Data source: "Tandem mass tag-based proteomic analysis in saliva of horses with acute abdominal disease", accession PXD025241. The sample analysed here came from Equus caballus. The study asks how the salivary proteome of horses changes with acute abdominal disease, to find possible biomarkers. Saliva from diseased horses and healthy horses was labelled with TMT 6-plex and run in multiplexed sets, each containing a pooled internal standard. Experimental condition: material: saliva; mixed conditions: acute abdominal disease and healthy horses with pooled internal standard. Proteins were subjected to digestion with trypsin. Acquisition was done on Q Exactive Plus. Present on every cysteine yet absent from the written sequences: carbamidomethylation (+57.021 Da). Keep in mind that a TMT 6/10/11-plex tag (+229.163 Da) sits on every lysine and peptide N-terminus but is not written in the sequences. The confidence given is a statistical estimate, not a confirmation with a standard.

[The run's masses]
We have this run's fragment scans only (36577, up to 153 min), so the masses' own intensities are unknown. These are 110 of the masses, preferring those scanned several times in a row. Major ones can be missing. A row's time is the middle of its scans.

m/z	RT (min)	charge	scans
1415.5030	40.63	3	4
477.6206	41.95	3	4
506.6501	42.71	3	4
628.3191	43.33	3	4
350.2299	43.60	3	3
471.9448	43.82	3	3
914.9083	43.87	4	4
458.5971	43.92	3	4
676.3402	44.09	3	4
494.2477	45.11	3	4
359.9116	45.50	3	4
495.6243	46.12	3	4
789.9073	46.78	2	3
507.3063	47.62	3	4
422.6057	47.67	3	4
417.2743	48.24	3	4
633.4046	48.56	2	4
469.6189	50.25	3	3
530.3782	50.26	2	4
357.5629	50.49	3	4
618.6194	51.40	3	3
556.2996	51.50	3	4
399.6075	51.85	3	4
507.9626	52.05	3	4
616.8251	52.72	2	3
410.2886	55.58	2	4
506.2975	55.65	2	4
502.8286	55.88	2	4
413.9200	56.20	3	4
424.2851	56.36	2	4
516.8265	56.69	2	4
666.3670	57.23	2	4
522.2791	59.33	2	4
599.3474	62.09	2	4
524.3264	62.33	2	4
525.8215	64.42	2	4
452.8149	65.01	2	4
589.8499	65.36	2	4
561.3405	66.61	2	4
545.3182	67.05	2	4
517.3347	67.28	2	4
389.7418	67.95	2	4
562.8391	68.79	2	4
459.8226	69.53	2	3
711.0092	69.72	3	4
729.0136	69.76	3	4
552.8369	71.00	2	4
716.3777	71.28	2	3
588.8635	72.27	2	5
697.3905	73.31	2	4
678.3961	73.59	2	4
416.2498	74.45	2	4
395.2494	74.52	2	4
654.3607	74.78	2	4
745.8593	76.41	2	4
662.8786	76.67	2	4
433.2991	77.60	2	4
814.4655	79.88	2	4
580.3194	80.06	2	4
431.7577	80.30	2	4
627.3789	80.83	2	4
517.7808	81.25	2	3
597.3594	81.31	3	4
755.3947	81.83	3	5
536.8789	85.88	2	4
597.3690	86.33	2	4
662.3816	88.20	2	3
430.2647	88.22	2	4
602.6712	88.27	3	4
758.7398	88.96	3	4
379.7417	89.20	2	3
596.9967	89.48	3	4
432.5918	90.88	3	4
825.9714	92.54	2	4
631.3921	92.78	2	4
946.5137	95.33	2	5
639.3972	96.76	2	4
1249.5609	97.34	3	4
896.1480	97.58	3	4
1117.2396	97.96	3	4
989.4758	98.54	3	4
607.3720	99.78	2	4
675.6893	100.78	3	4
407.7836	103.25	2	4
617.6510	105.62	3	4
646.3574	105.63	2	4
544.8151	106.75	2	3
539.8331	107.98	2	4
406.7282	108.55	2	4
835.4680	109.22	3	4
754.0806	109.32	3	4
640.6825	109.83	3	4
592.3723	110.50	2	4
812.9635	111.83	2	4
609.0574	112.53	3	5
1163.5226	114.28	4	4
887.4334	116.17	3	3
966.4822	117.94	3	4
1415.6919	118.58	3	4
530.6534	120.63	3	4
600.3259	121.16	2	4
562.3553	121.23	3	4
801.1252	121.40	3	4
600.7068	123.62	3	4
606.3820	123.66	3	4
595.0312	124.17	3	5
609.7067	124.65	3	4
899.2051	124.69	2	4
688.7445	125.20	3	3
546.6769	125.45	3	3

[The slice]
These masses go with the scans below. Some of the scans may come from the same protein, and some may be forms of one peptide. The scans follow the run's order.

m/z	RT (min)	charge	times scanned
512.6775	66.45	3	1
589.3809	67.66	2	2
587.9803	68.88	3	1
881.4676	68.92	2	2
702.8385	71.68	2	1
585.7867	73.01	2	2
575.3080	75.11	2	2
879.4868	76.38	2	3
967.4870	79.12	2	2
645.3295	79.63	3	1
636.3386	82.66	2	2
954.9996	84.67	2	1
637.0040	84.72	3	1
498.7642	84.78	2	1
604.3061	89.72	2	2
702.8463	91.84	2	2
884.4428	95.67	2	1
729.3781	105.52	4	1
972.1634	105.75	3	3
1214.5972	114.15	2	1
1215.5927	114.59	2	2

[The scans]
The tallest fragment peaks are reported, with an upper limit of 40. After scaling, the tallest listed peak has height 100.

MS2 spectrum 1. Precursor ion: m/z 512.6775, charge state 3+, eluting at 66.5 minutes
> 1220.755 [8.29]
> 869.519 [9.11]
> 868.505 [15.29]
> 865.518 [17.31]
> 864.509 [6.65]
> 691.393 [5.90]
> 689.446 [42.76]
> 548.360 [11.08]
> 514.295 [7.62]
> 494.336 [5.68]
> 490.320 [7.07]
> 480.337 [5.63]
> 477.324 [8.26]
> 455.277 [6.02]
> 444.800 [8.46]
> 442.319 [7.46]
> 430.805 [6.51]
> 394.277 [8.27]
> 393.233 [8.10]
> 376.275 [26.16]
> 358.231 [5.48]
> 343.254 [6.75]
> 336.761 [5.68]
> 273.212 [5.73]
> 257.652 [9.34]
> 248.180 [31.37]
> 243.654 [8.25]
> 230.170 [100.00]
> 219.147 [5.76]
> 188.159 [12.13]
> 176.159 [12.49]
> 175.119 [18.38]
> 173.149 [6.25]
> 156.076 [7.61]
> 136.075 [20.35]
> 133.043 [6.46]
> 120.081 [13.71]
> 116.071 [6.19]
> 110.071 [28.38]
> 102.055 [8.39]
Peak labels: y1 +K at 376.275, y2 +T at 477.324, y3 +A at 548.360, b3++ +KLS at 394.277, b4++ +T at 444.800, b5++ +V at 494.336, intact tag at 230.170
Proposed peptide: KLSTVATK as its M+1 isotope (confidence 85%)

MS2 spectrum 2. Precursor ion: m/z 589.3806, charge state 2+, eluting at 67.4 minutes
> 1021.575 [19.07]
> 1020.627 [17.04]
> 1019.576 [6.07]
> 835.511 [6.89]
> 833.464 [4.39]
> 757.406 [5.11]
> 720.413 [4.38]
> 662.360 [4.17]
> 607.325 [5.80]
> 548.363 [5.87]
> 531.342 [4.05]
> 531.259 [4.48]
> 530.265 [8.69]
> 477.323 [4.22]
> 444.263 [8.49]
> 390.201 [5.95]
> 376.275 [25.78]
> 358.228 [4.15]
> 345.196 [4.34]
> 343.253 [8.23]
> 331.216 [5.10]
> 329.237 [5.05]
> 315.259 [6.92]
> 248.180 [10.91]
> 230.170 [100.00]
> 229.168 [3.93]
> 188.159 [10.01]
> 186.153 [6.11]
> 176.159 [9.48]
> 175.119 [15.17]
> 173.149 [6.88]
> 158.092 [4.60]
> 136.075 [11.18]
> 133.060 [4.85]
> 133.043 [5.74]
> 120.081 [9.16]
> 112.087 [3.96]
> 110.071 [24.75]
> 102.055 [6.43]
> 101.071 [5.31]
Peak labels: y1 +K at 376.275, y2 +T at 477.323, y3 +A at 548.363, y6 +STV at 835.511, b1 +L at 343.253, b3 +ST at 531.342, a1 at 315.259, intact tag at 230.170
Proposed peptide: LSTVATK (confidence 98%)

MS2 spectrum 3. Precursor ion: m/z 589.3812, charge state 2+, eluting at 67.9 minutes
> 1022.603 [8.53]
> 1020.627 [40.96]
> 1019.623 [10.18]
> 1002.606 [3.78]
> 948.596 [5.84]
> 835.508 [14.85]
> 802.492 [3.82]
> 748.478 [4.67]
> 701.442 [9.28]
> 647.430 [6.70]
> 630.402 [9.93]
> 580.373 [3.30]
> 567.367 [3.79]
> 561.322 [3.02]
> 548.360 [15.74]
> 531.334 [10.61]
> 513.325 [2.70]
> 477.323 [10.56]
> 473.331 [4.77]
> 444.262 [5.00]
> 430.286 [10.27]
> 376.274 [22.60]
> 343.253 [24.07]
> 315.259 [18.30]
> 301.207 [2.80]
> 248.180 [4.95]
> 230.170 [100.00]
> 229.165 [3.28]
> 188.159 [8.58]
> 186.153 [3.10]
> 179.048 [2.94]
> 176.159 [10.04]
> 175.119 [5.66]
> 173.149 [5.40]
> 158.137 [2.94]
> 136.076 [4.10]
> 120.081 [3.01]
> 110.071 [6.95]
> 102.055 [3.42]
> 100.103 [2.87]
The same precursor as scan 2. Shared peaks include scan 2's b1, b3, y1, y2, y3 and y6.
Peak labels: y1 +K at 376.274, y2 +T at 477.323, y3 +A at 548.360, y4 +V at 647.430, y5 +T at 748.478, y6 +S at 835.508, b1 +L at 343.253, b2 +S at 430.286, b3 +T at 531.334, b4 +V at 630.402, b5 +A at 701.442, b6 +T at 802.492, b3-H2O at 513.325, a1 at 315.259, p-H2O++ at 580.373, intact tag at 230.170
Proposed peptide: LSTVATK (confidence 99%)

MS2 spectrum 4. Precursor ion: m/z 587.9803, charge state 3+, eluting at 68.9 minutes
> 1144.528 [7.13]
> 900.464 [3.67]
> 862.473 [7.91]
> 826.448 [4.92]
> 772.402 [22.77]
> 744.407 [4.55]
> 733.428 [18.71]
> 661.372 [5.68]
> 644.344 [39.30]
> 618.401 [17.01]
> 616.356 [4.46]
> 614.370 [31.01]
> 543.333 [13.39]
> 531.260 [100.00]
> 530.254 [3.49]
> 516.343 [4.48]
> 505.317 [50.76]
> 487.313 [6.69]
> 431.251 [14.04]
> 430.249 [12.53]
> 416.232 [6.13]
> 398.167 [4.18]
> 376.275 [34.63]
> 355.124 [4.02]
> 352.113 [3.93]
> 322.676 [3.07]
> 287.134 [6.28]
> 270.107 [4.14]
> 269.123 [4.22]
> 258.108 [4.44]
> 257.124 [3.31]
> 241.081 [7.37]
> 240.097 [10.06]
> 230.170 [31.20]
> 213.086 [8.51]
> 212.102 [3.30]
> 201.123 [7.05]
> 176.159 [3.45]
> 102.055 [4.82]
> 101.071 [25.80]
Peak labels: y1 +K at 376.275, y2 +E at 505.317, y3 +I at 618.401, y4 +D at 733.428, y5 +E at 862.473, b2 +GE at 416.232, b3 +D at 531.260, b4 +I at 644.344, b5 +Q at 772.402, b6 +Q at 900.464, b8 +ED at 1144.528, a5 at 744.407, int(QE-H2O) at 240.097, int(QQ) at 257.124, int(QE) at 258.108, immonium Q at 101.071, immonium E at 102.055, intact tag at 230.170
Proposed peptide: GEDIQQEDIEK (confidence 99%)

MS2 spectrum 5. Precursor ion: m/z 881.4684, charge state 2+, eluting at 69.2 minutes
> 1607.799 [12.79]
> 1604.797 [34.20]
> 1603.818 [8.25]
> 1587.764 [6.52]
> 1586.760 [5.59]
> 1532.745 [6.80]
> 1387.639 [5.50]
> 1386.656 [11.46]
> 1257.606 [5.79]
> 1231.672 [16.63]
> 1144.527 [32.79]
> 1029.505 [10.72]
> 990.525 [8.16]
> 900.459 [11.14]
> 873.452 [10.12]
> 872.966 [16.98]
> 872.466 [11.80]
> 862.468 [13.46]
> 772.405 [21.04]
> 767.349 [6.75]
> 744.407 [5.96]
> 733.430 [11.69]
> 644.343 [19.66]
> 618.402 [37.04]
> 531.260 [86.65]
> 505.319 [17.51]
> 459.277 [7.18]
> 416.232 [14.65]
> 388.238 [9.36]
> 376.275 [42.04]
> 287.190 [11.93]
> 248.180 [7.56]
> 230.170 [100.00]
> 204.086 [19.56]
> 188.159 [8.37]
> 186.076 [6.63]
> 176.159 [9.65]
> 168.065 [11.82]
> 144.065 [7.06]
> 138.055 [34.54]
Same neutral mass as scan 4, at another charge and at about the same time. Recurring here: scan 4's b5, b6, b8, y1, y2, y3, y4 and y5.
Peak labels: y1 +K at 376.275, y2 +E at 505.319, y3 +I at 618.402, y4 +D at 733.430, y5 +E at 862.468, y6 +Q at 990.525, y8 +IQ at 1231.672, b1 +G at 287.190, b2 +E at 416.232, b3 +D at 531.260, b4 +I at 644.343, b5 +Q at 772.405, b6 +Q at 900.459, b7 +E at 1029.505, b8 +D at 1144.527, b9 +I at 1257.606, b10 +E at 1386.656, a2 at 388.238, a5 at 744.407, p-H2O++ at 872.466, intact tag at 230.170, p-H2O++ M+1 at 872.966
Proposed peptide: GEDIQQEDIEK (confidence 99%)

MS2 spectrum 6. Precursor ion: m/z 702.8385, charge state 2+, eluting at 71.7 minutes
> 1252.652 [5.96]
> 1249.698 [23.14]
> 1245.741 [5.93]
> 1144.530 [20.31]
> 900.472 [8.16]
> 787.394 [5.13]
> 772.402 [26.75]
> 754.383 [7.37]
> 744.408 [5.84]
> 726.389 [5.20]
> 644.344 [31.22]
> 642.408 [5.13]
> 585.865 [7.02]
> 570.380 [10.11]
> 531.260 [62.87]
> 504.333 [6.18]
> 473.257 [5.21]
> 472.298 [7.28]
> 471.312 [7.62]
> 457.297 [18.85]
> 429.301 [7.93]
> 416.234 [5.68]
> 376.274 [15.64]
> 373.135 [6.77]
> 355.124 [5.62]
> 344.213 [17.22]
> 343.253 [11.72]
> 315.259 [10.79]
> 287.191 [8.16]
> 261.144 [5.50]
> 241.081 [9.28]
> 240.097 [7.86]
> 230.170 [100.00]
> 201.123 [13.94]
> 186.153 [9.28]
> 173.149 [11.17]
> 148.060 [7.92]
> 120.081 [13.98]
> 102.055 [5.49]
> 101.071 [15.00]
Relative to scan 4, the neutral mass is about 357.26 Da lighter. Recurring here: that scan's b2, b3, b4, b5 and b8. Moved by the same mass: that scan's y2 to 148.060 (y1 here), y3 to 261.144 (y2 here).
Peak labels: y1 +E at 148.060, y2 +I at 261.144, b1 +G at 287.191, b2 +E at 416.234, b3 +D at 531.260, b4 +I at 644.344, b5 +Q at 772.402, b8 +QED at 1144.530, a5 at 744.408, int(QED-H2O) at 355.124, int(QED) at 373.135, immonium Q at 101.071, immonium E at 102.055, intact tag at 230.170
Proposed peptide: GEDIQQEDIE (confidence 99%)

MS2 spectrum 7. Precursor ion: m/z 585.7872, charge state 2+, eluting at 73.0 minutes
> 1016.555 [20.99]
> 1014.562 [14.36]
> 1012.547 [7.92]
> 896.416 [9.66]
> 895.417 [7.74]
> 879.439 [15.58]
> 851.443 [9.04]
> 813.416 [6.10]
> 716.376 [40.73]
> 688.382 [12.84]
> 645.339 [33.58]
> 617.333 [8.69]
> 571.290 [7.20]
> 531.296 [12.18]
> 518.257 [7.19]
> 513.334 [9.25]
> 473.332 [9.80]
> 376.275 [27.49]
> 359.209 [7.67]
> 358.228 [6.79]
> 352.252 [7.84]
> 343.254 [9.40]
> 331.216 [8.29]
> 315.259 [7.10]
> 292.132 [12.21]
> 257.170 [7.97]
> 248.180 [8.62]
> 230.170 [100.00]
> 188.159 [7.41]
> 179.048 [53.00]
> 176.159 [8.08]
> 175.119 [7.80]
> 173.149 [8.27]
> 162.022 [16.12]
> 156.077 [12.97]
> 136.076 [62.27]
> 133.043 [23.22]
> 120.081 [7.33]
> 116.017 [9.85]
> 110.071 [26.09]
Peak labels: y1 +C at 179.048, y2 +I at 292.132, b1 +T at 331.216, b3 +AE at 531.296, b4 +N at 645.339, b5 +A at 716.376, b6 +Y at 879.439, a5 at 688.382, a6 at 851.443, immonium C(cam) at 133.043, immonium Y at 136.076, intact tag at 230.170
Proposed peptide: TAENAYIC (confidence 99%)

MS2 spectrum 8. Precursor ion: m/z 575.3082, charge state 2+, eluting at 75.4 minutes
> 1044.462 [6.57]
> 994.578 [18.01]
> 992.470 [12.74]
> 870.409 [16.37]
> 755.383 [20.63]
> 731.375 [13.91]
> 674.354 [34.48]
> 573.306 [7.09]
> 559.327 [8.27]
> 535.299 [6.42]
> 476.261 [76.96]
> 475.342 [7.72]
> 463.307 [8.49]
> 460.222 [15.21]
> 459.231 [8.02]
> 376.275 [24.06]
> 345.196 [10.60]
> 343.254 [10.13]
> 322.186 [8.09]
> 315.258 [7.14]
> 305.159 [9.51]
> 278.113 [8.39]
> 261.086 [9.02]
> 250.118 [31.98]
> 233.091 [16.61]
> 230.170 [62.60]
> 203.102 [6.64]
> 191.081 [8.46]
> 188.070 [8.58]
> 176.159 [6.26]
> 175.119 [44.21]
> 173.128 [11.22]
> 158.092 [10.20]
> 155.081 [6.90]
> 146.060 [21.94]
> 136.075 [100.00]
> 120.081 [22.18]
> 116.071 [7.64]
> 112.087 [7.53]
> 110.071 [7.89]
Peak labels: y1 +R at 175.119, y2 +F at 322.186, y4 +GP at 476.261, b1 +L at 343.254, b3 +SE at 559.327, b4 +N(deam) at 674.354, b5 +G at 731.375, y1-NH3 at 158.092, y2-NH3 at 305.159, y4-NH3 at 459.231, a1 at 315.258, immonium R-NH3 at 112.087, immonium F at 120.081, intact tag at 230.170
Proposed peptide: LSEN(deam)GPFR (confidence 99%)

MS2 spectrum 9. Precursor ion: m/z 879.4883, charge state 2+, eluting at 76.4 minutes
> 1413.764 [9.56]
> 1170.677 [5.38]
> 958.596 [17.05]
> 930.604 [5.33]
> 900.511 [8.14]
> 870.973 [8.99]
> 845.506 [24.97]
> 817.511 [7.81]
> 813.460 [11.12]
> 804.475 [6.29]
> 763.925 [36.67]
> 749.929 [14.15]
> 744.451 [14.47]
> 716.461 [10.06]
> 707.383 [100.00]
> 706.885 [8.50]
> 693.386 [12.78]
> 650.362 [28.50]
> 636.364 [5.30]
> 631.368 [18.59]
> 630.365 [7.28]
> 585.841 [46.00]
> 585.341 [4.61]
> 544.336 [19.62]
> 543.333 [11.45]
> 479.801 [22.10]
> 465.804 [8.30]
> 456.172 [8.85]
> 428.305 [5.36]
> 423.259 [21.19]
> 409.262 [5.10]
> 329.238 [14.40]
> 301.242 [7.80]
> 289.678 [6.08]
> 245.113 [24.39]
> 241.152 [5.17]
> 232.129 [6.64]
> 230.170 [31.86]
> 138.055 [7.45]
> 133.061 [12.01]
Peak labels: y1 +N at 133.061, y2 +V at 232.129, b3 +EKE at 845.506, b4 +I at 958.596, b6 +PD at 1170.677, b6++ at 585.841, b7++ +E at 650.362, b8 +N at 1413.764, b8++ at 707.383, b9++ +I at 763.925, b10++ +V at 813.460, a3 at 817.511, a4 at 930.604, p-NH3++ at 870.973, int(PDEN) at 456.172, intact tag at 230.170
Proposed peptide: EKEIPDENIVN (confidence 99%)

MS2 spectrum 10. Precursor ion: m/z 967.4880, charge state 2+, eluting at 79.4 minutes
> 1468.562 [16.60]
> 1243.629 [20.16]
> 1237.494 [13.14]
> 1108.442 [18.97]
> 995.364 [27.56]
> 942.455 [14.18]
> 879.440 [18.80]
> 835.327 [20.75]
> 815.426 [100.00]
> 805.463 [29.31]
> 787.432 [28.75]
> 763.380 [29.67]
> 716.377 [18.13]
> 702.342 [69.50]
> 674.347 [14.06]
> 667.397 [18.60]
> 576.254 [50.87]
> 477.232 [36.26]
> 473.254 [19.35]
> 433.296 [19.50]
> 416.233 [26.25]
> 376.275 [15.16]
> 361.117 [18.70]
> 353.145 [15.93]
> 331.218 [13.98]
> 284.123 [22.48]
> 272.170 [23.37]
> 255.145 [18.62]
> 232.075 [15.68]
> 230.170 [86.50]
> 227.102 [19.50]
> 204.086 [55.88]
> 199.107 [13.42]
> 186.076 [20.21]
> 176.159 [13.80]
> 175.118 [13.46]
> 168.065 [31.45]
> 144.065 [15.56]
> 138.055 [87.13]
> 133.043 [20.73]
Relative to scan 7, this peptide measures about 763.40 Da heavier. The peaks in common include scan 7's b1, b5 and b6. Moved by the same mass: that scan's y1 to 942.455 (y6 here).
Peak labels: y1 +K at 376.275, y2 +G at 433.296, y4 +YA at 667.397, y6 +CD at 942.455, y10++ at 702.342, b1 +T at 331.218, b5 at 716.377, b6 +Y at 879.440, immonium C(cam) at 133.043, intact tag at 230.170
Proposed peptide: TAENAYICDYAGK (confidence 99%)

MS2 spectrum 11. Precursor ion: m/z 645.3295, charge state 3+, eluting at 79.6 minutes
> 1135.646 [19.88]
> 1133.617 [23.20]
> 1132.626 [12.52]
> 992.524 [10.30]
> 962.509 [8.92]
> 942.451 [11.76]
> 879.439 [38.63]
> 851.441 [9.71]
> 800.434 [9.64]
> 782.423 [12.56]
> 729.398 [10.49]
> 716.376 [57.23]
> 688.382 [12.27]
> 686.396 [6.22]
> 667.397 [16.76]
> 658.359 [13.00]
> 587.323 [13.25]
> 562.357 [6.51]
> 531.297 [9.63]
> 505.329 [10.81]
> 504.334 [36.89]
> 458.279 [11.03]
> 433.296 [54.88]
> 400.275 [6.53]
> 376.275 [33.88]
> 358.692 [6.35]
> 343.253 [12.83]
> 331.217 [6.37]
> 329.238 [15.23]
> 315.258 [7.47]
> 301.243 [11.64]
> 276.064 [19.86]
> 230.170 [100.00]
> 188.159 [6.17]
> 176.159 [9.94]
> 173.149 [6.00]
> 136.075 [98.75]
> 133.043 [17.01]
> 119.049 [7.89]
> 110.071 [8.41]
Same neutral mass as scan 10, at another charge and at about the same time. Shared peaks include that scan's b1, b5, b6, y1, y2, y4 and y6.
Peak labels: y1 +K at 376.275, y2 +G at 433.296, y3 +A at 504.334, y4 +Y at 667.397, y5 +D at 782.423, y6 +C at 942.451, b1 +T at 331.217, b3 +AE at 531.297, b5 +NA at 716.376, b6 +Y at 879.439, b7 +I at 992.524, a5 at 688.382, a6 at 851.441, int(CD) at 276.064, immonium C(cam) at 133.043, immonium Y at 136.075, intact tag at 230.170
Proposed peptide: TAENAYICDYAGK (confidence 99%)

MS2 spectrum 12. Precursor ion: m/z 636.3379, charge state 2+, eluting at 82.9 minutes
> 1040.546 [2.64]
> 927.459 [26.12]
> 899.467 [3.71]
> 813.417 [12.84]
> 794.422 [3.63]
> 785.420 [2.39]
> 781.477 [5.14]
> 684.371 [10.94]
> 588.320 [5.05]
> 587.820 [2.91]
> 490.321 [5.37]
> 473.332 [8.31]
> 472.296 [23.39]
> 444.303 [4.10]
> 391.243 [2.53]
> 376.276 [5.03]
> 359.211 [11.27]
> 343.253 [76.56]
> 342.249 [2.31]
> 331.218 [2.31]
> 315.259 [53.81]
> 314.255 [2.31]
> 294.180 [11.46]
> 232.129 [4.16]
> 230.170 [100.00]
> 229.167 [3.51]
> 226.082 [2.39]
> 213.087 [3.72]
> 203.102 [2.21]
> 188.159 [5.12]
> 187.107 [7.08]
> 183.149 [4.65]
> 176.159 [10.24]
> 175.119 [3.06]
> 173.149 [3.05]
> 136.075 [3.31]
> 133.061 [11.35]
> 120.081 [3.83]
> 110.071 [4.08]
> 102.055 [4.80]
Against scan 9, the neutral mass is about 486.30 Da lighter. Shared peaks include that scan's y1 and y2. Moved by the same mass: scan 9's b3 to 359.211 (b1 here), b4 to 472.296 (b2 here), b6 to 684.371 (b4 here), b8 to 927.459 (b6 here).
Peak labels: y1 +N at 133.061, y2 +V at 232.129, b1 +E at 359.211, b2 +I at 472.296, b4 +PD at 684.371, b5 +E at 813.417, b6 +N at 927.459, b7 +I at 1040.546, a1 at 331.218, a2 at 444.303, a5 at 785.420, a6 at 899.467, immonium E at 102.055, intact tag at 230.170
Proposed peptide: EIPDENIVN (confidence 99%)

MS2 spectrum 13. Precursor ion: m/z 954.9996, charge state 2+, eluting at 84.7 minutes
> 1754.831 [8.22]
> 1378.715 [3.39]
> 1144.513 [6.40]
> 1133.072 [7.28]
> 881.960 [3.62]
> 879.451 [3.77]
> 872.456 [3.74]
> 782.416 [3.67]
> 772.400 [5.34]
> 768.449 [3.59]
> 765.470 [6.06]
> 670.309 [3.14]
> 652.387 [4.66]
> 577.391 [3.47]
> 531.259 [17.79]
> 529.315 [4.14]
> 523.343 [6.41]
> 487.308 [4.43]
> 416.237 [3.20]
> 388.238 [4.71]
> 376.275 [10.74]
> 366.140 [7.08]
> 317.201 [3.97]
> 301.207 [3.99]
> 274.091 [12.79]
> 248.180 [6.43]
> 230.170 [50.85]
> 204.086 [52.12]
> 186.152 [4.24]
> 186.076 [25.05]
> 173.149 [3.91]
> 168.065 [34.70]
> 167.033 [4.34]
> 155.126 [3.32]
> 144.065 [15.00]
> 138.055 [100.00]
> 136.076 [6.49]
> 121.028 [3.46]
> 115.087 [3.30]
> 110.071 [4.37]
Compared with scan 5, this peptide measures about 147.06 Da heavier. The peaks in common include scan 5's b2, b3, b5 and b8. Moved by the same mass: that scan's y1 to 523.343 (y2 here), y2 to 652.387 (y3 here), y3 to 765.470 (y4 here), y8 to 1378.715 (y9 here).
Peak labels: y2 +KF at 523.343, y3 +E at 652.387, y4 +I at 765.470, y9 at 1378.715, b2 +GE at 416.237, b3 +D at 531.259, b5 +IQ at 772.400, b8 +QED at 1144.513, b11++ +IEK at 872.456, a2 at 388.238, intact tag at 230.170
Proposed peptide: GEDIQQEDIEKF (confidence 90%)

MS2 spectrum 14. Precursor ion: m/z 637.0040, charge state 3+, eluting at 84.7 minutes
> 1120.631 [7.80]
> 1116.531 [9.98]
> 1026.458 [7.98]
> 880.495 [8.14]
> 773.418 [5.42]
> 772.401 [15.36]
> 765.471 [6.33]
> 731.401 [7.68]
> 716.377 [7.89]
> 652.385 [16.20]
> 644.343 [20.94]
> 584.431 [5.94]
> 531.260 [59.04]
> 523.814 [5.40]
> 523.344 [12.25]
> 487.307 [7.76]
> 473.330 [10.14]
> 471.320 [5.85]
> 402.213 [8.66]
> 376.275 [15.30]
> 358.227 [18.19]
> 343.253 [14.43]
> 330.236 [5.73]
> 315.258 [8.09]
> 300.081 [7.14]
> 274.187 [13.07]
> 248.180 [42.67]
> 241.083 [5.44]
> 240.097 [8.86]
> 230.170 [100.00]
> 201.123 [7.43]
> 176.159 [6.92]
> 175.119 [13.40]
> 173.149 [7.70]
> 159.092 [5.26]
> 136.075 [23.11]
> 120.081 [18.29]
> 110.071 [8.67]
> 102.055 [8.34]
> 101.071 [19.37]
The same neutral mass as scan 13, in a different charge state and at about the same time. The peaks in common include that scan's b3, b5, y2, y3 and y4.
Peak labels: y2 +KF at 523.344, y3 +E at 652.385, y4 +I at 765.471, y5 +D at 880.495, b3 +GED at 531.260, b4 +I at 644.343, b5 +Q at 772.401, immonium Q at 101.071, immonium E at 102.055, immonium F at 120.081, intact tag at 230.170
Proposed peptide: GEDIQQEDIEKF (confidence 99%)

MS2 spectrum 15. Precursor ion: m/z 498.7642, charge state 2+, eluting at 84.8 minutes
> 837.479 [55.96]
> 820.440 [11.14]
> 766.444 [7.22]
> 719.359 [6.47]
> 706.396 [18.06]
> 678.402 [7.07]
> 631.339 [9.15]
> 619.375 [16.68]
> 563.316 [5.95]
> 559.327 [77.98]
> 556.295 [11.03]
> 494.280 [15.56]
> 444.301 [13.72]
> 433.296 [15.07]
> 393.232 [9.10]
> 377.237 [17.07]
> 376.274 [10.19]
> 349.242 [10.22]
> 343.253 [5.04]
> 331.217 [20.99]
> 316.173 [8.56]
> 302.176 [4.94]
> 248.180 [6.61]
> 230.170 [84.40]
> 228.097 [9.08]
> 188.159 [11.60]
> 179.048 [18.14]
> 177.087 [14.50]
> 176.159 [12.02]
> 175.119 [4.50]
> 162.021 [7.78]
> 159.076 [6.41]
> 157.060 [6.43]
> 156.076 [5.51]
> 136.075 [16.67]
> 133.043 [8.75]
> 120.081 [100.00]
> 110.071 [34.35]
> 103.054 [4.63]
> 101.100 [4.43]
Peak labels: y2 +SA at 177.087, b1 +T at 331.217, b2 +L at 444.301, b3 +D at 559.327, b4 +F at 706.396, b5 +N at 820.440, y2-H2O at 159.076, a4 at 678.402, immonium F at 120.081, intact tag at 230.170
Proposed peptide: TLDFNSA (confidence 95%)

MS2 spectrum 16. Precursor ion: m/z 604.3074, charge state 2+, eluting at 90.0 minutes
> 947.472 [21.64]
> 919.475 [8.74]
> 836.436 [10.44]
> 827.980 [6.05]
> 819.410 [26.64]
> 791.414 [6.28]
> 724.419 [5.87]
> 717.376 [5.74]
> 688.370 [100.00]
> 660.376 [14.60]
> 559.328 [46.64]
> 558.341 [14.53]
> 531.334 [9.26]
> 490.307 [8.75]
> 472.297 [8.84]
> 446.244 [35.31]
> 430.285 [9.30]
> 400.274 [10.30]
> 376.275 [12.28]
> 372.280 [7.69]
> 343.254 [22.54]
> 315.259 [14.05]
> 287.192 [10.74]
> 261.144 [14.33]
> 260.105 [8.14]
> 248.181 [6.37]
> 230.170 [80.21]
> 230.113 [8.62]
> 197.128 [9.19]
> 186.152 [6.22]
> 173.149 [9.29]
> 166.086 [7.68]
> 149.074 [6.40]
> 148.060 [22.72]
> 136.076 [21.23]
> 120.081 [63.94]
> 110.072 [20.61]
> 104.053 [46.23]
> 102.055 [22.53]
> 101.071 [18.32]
Peak labels: y1 +E at 148.060, y2 +I at 261.144, b2 +TD at 446.244, b3 +L at 559.328, b4 +E at 688.370, b5 +M at 819.410, b6 +Q at 947.472, a3 at 531.334, a4 at 660.376, a5 at 791.414, a6 at 919.475, int(MQ) at 260.105, immonium Q at 101.071, immonium E at 102.055, immonium M at 104.053, intact tag at 230.170
Proposed peptide: TDLEMQIE (confidence 99%)

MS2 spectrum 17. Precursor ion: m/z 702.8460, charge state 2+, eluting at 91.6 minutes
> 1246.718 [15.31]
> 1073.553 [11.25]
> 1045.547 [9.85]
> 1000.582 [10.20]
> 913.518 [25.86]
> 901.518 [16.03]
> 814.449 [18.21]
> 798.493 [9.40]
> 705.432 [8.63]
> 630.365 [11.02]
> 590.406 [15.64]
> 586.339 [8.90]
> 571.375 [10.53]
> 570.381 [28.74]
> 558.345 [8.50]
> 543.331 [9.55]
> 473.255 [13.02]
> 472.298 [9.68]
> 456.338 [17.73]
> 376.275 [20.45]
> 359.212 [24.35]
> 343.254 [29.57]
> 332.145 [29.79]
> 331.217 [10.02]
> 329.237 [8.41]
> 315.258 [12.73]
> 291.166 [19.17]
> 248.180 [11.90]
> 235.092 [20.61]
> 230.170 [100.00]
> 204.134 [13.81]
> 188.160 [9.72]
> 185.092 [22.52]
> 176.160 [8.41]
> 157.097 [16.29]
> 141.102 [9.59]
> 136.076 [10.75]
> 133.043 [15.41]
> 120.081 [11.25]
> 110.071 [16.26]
Peak labels: y2 +SE at 235.092, y3 +P at 332.145, b1 +I at 343.254, b2 +I at 456.338, b3 +N at 570.381, b5 +ID at 798.493, b6 +D at 913.518, b7 +C at 1073.553, a1 at 315.258, a7 at 1045.547, immonium C(cam) at 133.043, intact tag at 230.170
Proposed peptide: IINIDDCPSE (confidence 99%)

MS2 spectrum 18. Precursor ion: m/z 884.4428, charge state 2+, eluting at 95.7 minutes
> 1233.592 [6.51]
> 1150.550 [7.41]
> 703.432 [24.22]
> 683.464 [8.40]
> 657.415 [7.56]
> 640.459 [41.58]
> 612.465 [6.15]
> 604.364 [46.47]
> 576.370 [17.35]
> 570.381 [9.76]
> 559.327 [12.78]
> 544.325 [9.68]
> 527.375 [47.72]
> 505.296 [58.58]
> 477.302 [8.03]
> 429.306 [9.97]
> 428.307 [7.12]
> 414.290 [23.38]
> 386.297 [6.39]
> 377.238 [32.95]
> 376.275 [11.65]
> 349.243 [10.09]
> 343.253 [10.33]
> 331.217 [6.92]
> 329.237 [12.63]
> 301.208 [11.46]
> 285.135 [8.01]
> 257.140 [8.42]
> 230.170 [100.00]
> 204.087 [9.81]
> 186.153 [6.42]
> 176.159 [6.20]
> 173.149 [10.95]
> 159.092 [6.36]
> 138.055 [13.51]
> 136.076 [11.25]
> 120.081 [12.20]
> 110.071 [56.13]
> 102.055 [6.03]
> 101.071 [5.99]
Peak labels: b1 +T at 331.217, b3 +LD at 559.327, b9 at 1150.550, y1-H2O at 102.055, b10-H2O at 1233.592, immonium H at 110.071, immonium F at 120.081, intact tag at 230.170
Proposed peptide: TLDFNSAGDTIHFT (confidence 30%)

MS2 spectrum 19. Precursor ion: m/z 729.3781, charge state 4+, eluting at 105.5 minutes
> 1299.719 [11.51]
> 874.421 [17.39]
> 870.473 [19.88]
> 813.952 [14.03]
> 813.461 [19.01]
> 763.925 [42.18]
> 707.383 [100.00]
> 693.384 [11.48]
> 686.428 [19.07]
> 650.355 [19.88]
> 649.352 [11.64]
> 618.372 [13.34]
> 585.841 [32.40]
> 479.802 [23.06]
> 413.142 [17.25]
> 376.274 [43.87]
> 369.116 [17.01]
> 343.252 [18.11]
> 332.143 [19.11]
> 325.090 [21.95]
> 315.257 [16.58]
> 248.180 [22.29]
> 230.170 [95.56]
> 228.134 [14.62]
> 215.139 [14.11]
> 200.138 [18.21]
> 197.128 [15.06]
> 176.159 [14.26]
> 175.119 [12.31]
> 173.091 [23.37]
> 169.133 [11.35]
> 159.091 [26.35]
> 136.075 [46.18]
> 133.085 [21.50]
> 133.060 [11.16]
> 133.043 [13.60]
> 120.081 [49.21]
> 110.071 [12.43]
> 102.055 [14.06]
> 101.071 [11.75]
Compared with scan 9, this peptide measures about 1156.52 Da heavier. The peaks in common include scan 9's b6++, b7++, b8++, b9++ and b10++.
Peak labels: y3 +PSE at 332.143, b4++ at 479.802, b6++ +PD at 585.841, b7 +E at 1299.719, b7++ at 650.355, b8++ +N at 707.383, b9++ +I at 763.925, b10++ +V at 813.461, b11++ +N at 870.473, immonium E at 102.055, immonium C(cam) at 133.043, intact tag at 230.170
Proposed peptide: EKEIPDENIVNIINIDDCPSE (confidence 90%)

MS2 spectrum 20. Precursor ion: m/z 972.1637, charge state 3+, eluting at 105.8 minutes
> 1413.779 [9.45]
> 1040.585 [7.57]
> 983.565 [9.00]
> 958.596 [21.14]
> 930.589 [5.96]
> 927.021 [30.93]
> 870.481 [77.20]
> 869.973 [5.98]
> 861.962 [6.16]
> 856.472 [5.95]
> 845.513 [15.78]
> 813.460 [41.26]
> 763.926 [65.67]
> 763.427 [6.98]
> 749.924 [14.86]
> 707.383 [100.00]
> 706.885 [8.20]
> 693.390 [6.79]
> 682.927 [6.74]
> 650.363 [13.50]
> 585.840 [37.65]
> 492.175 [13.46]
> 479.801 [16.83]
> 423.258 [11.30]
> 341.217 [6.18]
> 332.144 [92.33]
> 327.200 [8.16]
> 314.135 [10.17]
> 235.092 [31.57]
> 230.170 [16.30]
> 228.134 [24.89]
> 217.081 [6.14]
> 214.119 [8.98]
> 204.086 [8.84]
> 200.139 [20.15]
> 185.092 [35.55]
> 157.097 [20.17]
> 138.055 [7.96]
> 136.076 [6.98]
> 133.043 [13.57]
The same neutral mass as scan 19, at another charge and at about the same time. Recurring here: scan 19's b4++, b6++, b7++, b8++, b9++, b10++, b11++ and y3.
Peak labels: y2 +SE at 235.092, y3 +P at 332.144, y4 +C at 492.175, b3 +EKE at 845.513, b3++ at 423.258, b4 +I at 958.596, b4++ at 479.801, b6++ +PD at 585.840, b7++ +E at 650.363, b8++ +N at 707.383, b9++ +I at 763.926, b10++ +V at 813.460, b11++ +N at 870.481, b12++ +I at 927.021, b13++ +I at 983.565, b14++ +N at 1040.585, y2-H2O at 217.081, y3-H2O at 314.135, b11-NH3++ at 861.962, int(PS-CO) at 157.097, int(PS) at 185.092, int(NI-CO) at 200.139, int(VN) at 214.119, int(NI) at 228.134, int(NIV) at 327.200, int(NII) at 341.217, immonium C(cam) at 133.043, intact tag at 230.170
Proposed peptide: EKEIPDENIVNIINIDDCPSE (confidence 99%)

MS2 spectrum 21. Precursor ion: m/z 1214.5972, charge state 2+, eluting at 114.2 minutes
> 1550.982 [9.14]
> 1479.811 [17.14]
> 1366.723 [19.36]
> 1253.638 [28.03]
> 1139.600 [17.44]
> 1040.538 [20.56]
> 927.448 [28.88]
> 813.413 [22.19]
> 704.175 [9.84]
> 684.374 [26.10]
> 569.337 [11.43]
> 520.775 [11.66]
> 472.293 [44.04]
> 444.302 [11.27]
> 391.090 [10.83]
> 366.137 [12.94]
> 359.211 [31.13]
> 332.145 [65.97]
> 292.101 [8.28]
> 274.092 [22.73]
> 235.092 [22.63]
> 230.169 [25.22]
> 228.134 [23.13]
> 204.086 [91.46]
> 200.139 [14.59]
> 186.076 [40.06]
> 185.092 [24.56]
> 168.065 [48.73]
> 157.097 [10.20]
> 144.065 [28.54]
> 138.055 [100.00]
Relative to scan 17, this peptide measures about 1023.50 Da heavier. The peaks in common include that scan's y2 and y3. Moved by the same mass: scan 17's b2 to 1479.811 (b11 here).
Peak labels: y2 +SE at 235.092, y3 +P at 332.145, b1 +E at 359.211, b2 +I at 472.293, b3 +P at 569.337, b4 +D at 684.374, b5 +E at 813.413, b6 +N at 927.448, b7 +I at 1040.538, b8 +V at 1139.600, b9 +N at 1253.638, b10 +I at 1366.723, b11 +I at 1479.811, a2 at 444.302, int(PS-CO) at 157.097, int(PS) at 185.092, int(NI-CO) at 200.139, int(NI) at 228.134, int(DDC) at 391.090, intact tag at 230.169
Proposed peptide: EIPDENIVNIINIDDCPSE (confidence 99%)

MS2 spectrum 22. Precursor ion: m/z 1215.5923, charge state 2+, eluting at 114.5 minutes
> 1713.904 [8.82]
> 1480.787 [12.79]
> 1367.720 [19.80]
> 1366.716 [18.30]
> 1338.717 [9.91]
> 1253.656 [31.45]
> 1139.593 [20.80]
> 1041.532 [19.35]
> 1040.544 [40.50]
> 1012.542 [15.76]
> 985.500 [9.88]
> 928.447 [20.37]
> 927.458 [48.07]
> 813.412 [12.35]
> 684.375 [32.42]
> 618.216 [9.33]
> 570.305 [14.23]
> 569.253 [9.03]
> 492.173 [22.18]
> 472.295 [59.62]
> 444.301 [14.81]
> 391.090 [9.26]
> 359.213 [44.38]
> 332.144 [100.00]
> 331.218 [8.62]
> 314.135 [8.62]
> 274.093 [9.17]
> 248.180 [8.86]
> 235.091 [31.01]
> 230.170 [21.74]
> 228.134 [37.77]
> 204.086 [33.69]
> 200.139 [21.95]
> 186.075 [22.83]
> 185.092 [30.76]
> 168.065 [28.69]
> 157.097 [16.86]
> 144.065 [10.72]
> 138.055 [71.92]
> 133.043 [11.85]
Peak labels: y2 +SE at 235.091, y3 +P at 332.144, y4 +C at 492.173, b1 +E at 359.213, b2 +I at 472.295, b4 +PD at 684.375, b5 +E at 813.412, b6 +N at 927.458, b7 +I at 1040.544, b8 +V at 1139.593, b9 +N at 1253.656, b10 +I at 1366.716, y3-H2O at 314.135, a1 at 331.218, a2 at 444.301, a7 at 1012.542, int(PS-CO) at 157.097, int(PS) at 185.092, int(NI-CO) at 200.139, int(NI) at 228.134, int(DDC) at 391.090, int(PDENI) at 569.253, immonium C(cam) at 133.043, intact tag at 230.170, b10 M+1 at 1367.720
Proposed peptide: EIPDENIVNIINIDDCPSE as its M+2 isotope (confidence 95%)

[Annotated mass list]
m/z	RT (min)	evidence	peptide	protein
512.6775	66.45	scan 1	KLSTVATK as its M+1 isotope	Lipocalin/cytosolic fatty-acid binding domain-containing protein (A0A9L0T441)
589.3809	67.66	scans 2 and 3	LSTVATK	Lipocalin/cytosolic fatty-acid binding domain-containing protein (A0A9L0T441)
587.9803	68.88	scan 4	GEDIQQEDIEK	Lipocalin/cytosolic fatty-acid binding domain-containing protein (A0A9L0T441)
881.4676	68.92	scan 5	GEDIQQEDIEK	Lipocalin/cytosolic fatty-acid binding domain-containing protein (A0A9L0T441)
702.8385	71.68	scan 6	GEDIQQEDIE	Lipocalin/cytosolic fatty-acid binding domain-containing protein (A0A9L0T441)
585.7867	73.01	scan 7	TAENAYIC	Lipocalin/cytosolic fatty-acid binding domain-containing protein (A0A9L0T441)
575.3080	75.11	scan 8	LSEN(deam)GPFR	Lipocalin/cytosolic fatty-acid binding domain-containing protein (A0A9L0T441)
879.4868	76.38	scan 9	EKEIPDENIVN	Lipocalin/cytosolic fatty-acid binding domain-containing protein (A0A9L0T441)
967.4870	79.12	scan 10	TAENAYICDYAGK	Lipocalin/cytosolic fatty-acid binding domain-containing protein (A0A9L0T441)
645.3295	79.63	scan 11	TAENAYICDYAGK	Lipocalin/cytosolic fatty-acid binding domain-containing protein (A0A9L0T441)
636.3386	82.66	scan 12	EIPDENIVN	Lipocalin/cytosolic fatty-acid binding domain-containing protein (A0A9L0T441)
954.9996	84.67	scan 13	GEDIQQEDIEKF	Lipocalin/cytosolic fatty-acid binding domain-containing protein (A0A9L0T441)
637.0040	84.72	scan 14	GEDIQQEDIEKF	Lipocalin/cytosolic fatty-acid binding domain-containing protein (A0A9L0T441)
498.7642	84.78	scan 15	TLDFNSA	Lipocalin/cytosolic fatty-acid binding domain-containing protein (A0A9L0T441)
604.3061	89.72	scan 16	TDLEMQIE	-
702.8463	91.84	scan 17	IINIDDCPSE	Lipocalin/cytosolic fatty-acid binding domain-containing protein (A0A9L0T441)
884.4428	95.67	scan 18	TLDFNSAGDTIHFT (only a guess)	Lipocalin/cytosolic fatty-acid binding domain-containing protein (A0A9L0T441), if the peptide is right
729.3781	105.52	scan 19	EKEIPDENIVNIINIDDCPSE	Lipocalin/cytosolic fatty-acid binding domain-containing protein (A0A9L0T441)
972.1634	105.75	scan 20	EKEIPDENIVNIINIDDCPSE	Lipocalin/cytosolic fatty-acid binding domain-containing protein (A0A9L0T441)
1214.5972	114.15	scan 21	EIPDENIVNIINIDDCPSE	Lipocalin/cytosolic fatty-acid binding domain-containing protein (A0A9L0T441)
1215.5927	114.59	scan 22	EIPDENIVNIINIDDCPSE as its M+2 isotope	Lipocalin/cytosolic fatty-acid binding domain-containing protein (A0A9L0T441)

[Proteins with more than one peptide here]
- Scans 1, 2, 3, 4, 5, 6, 7, 8, 9, 10, 11, 12, 13, 14, 15, 17, 19, 20, 21 and 22: 14 peptides of Lipocalin/cytosolic fatty-acid binding domain-containing protein (LOC106781327, A0A9L0T441). These scans cover residues 77-84, 89-95, 113-133, 169-180 and 186-206 of its 206 residues. Scan 18 may belong here too.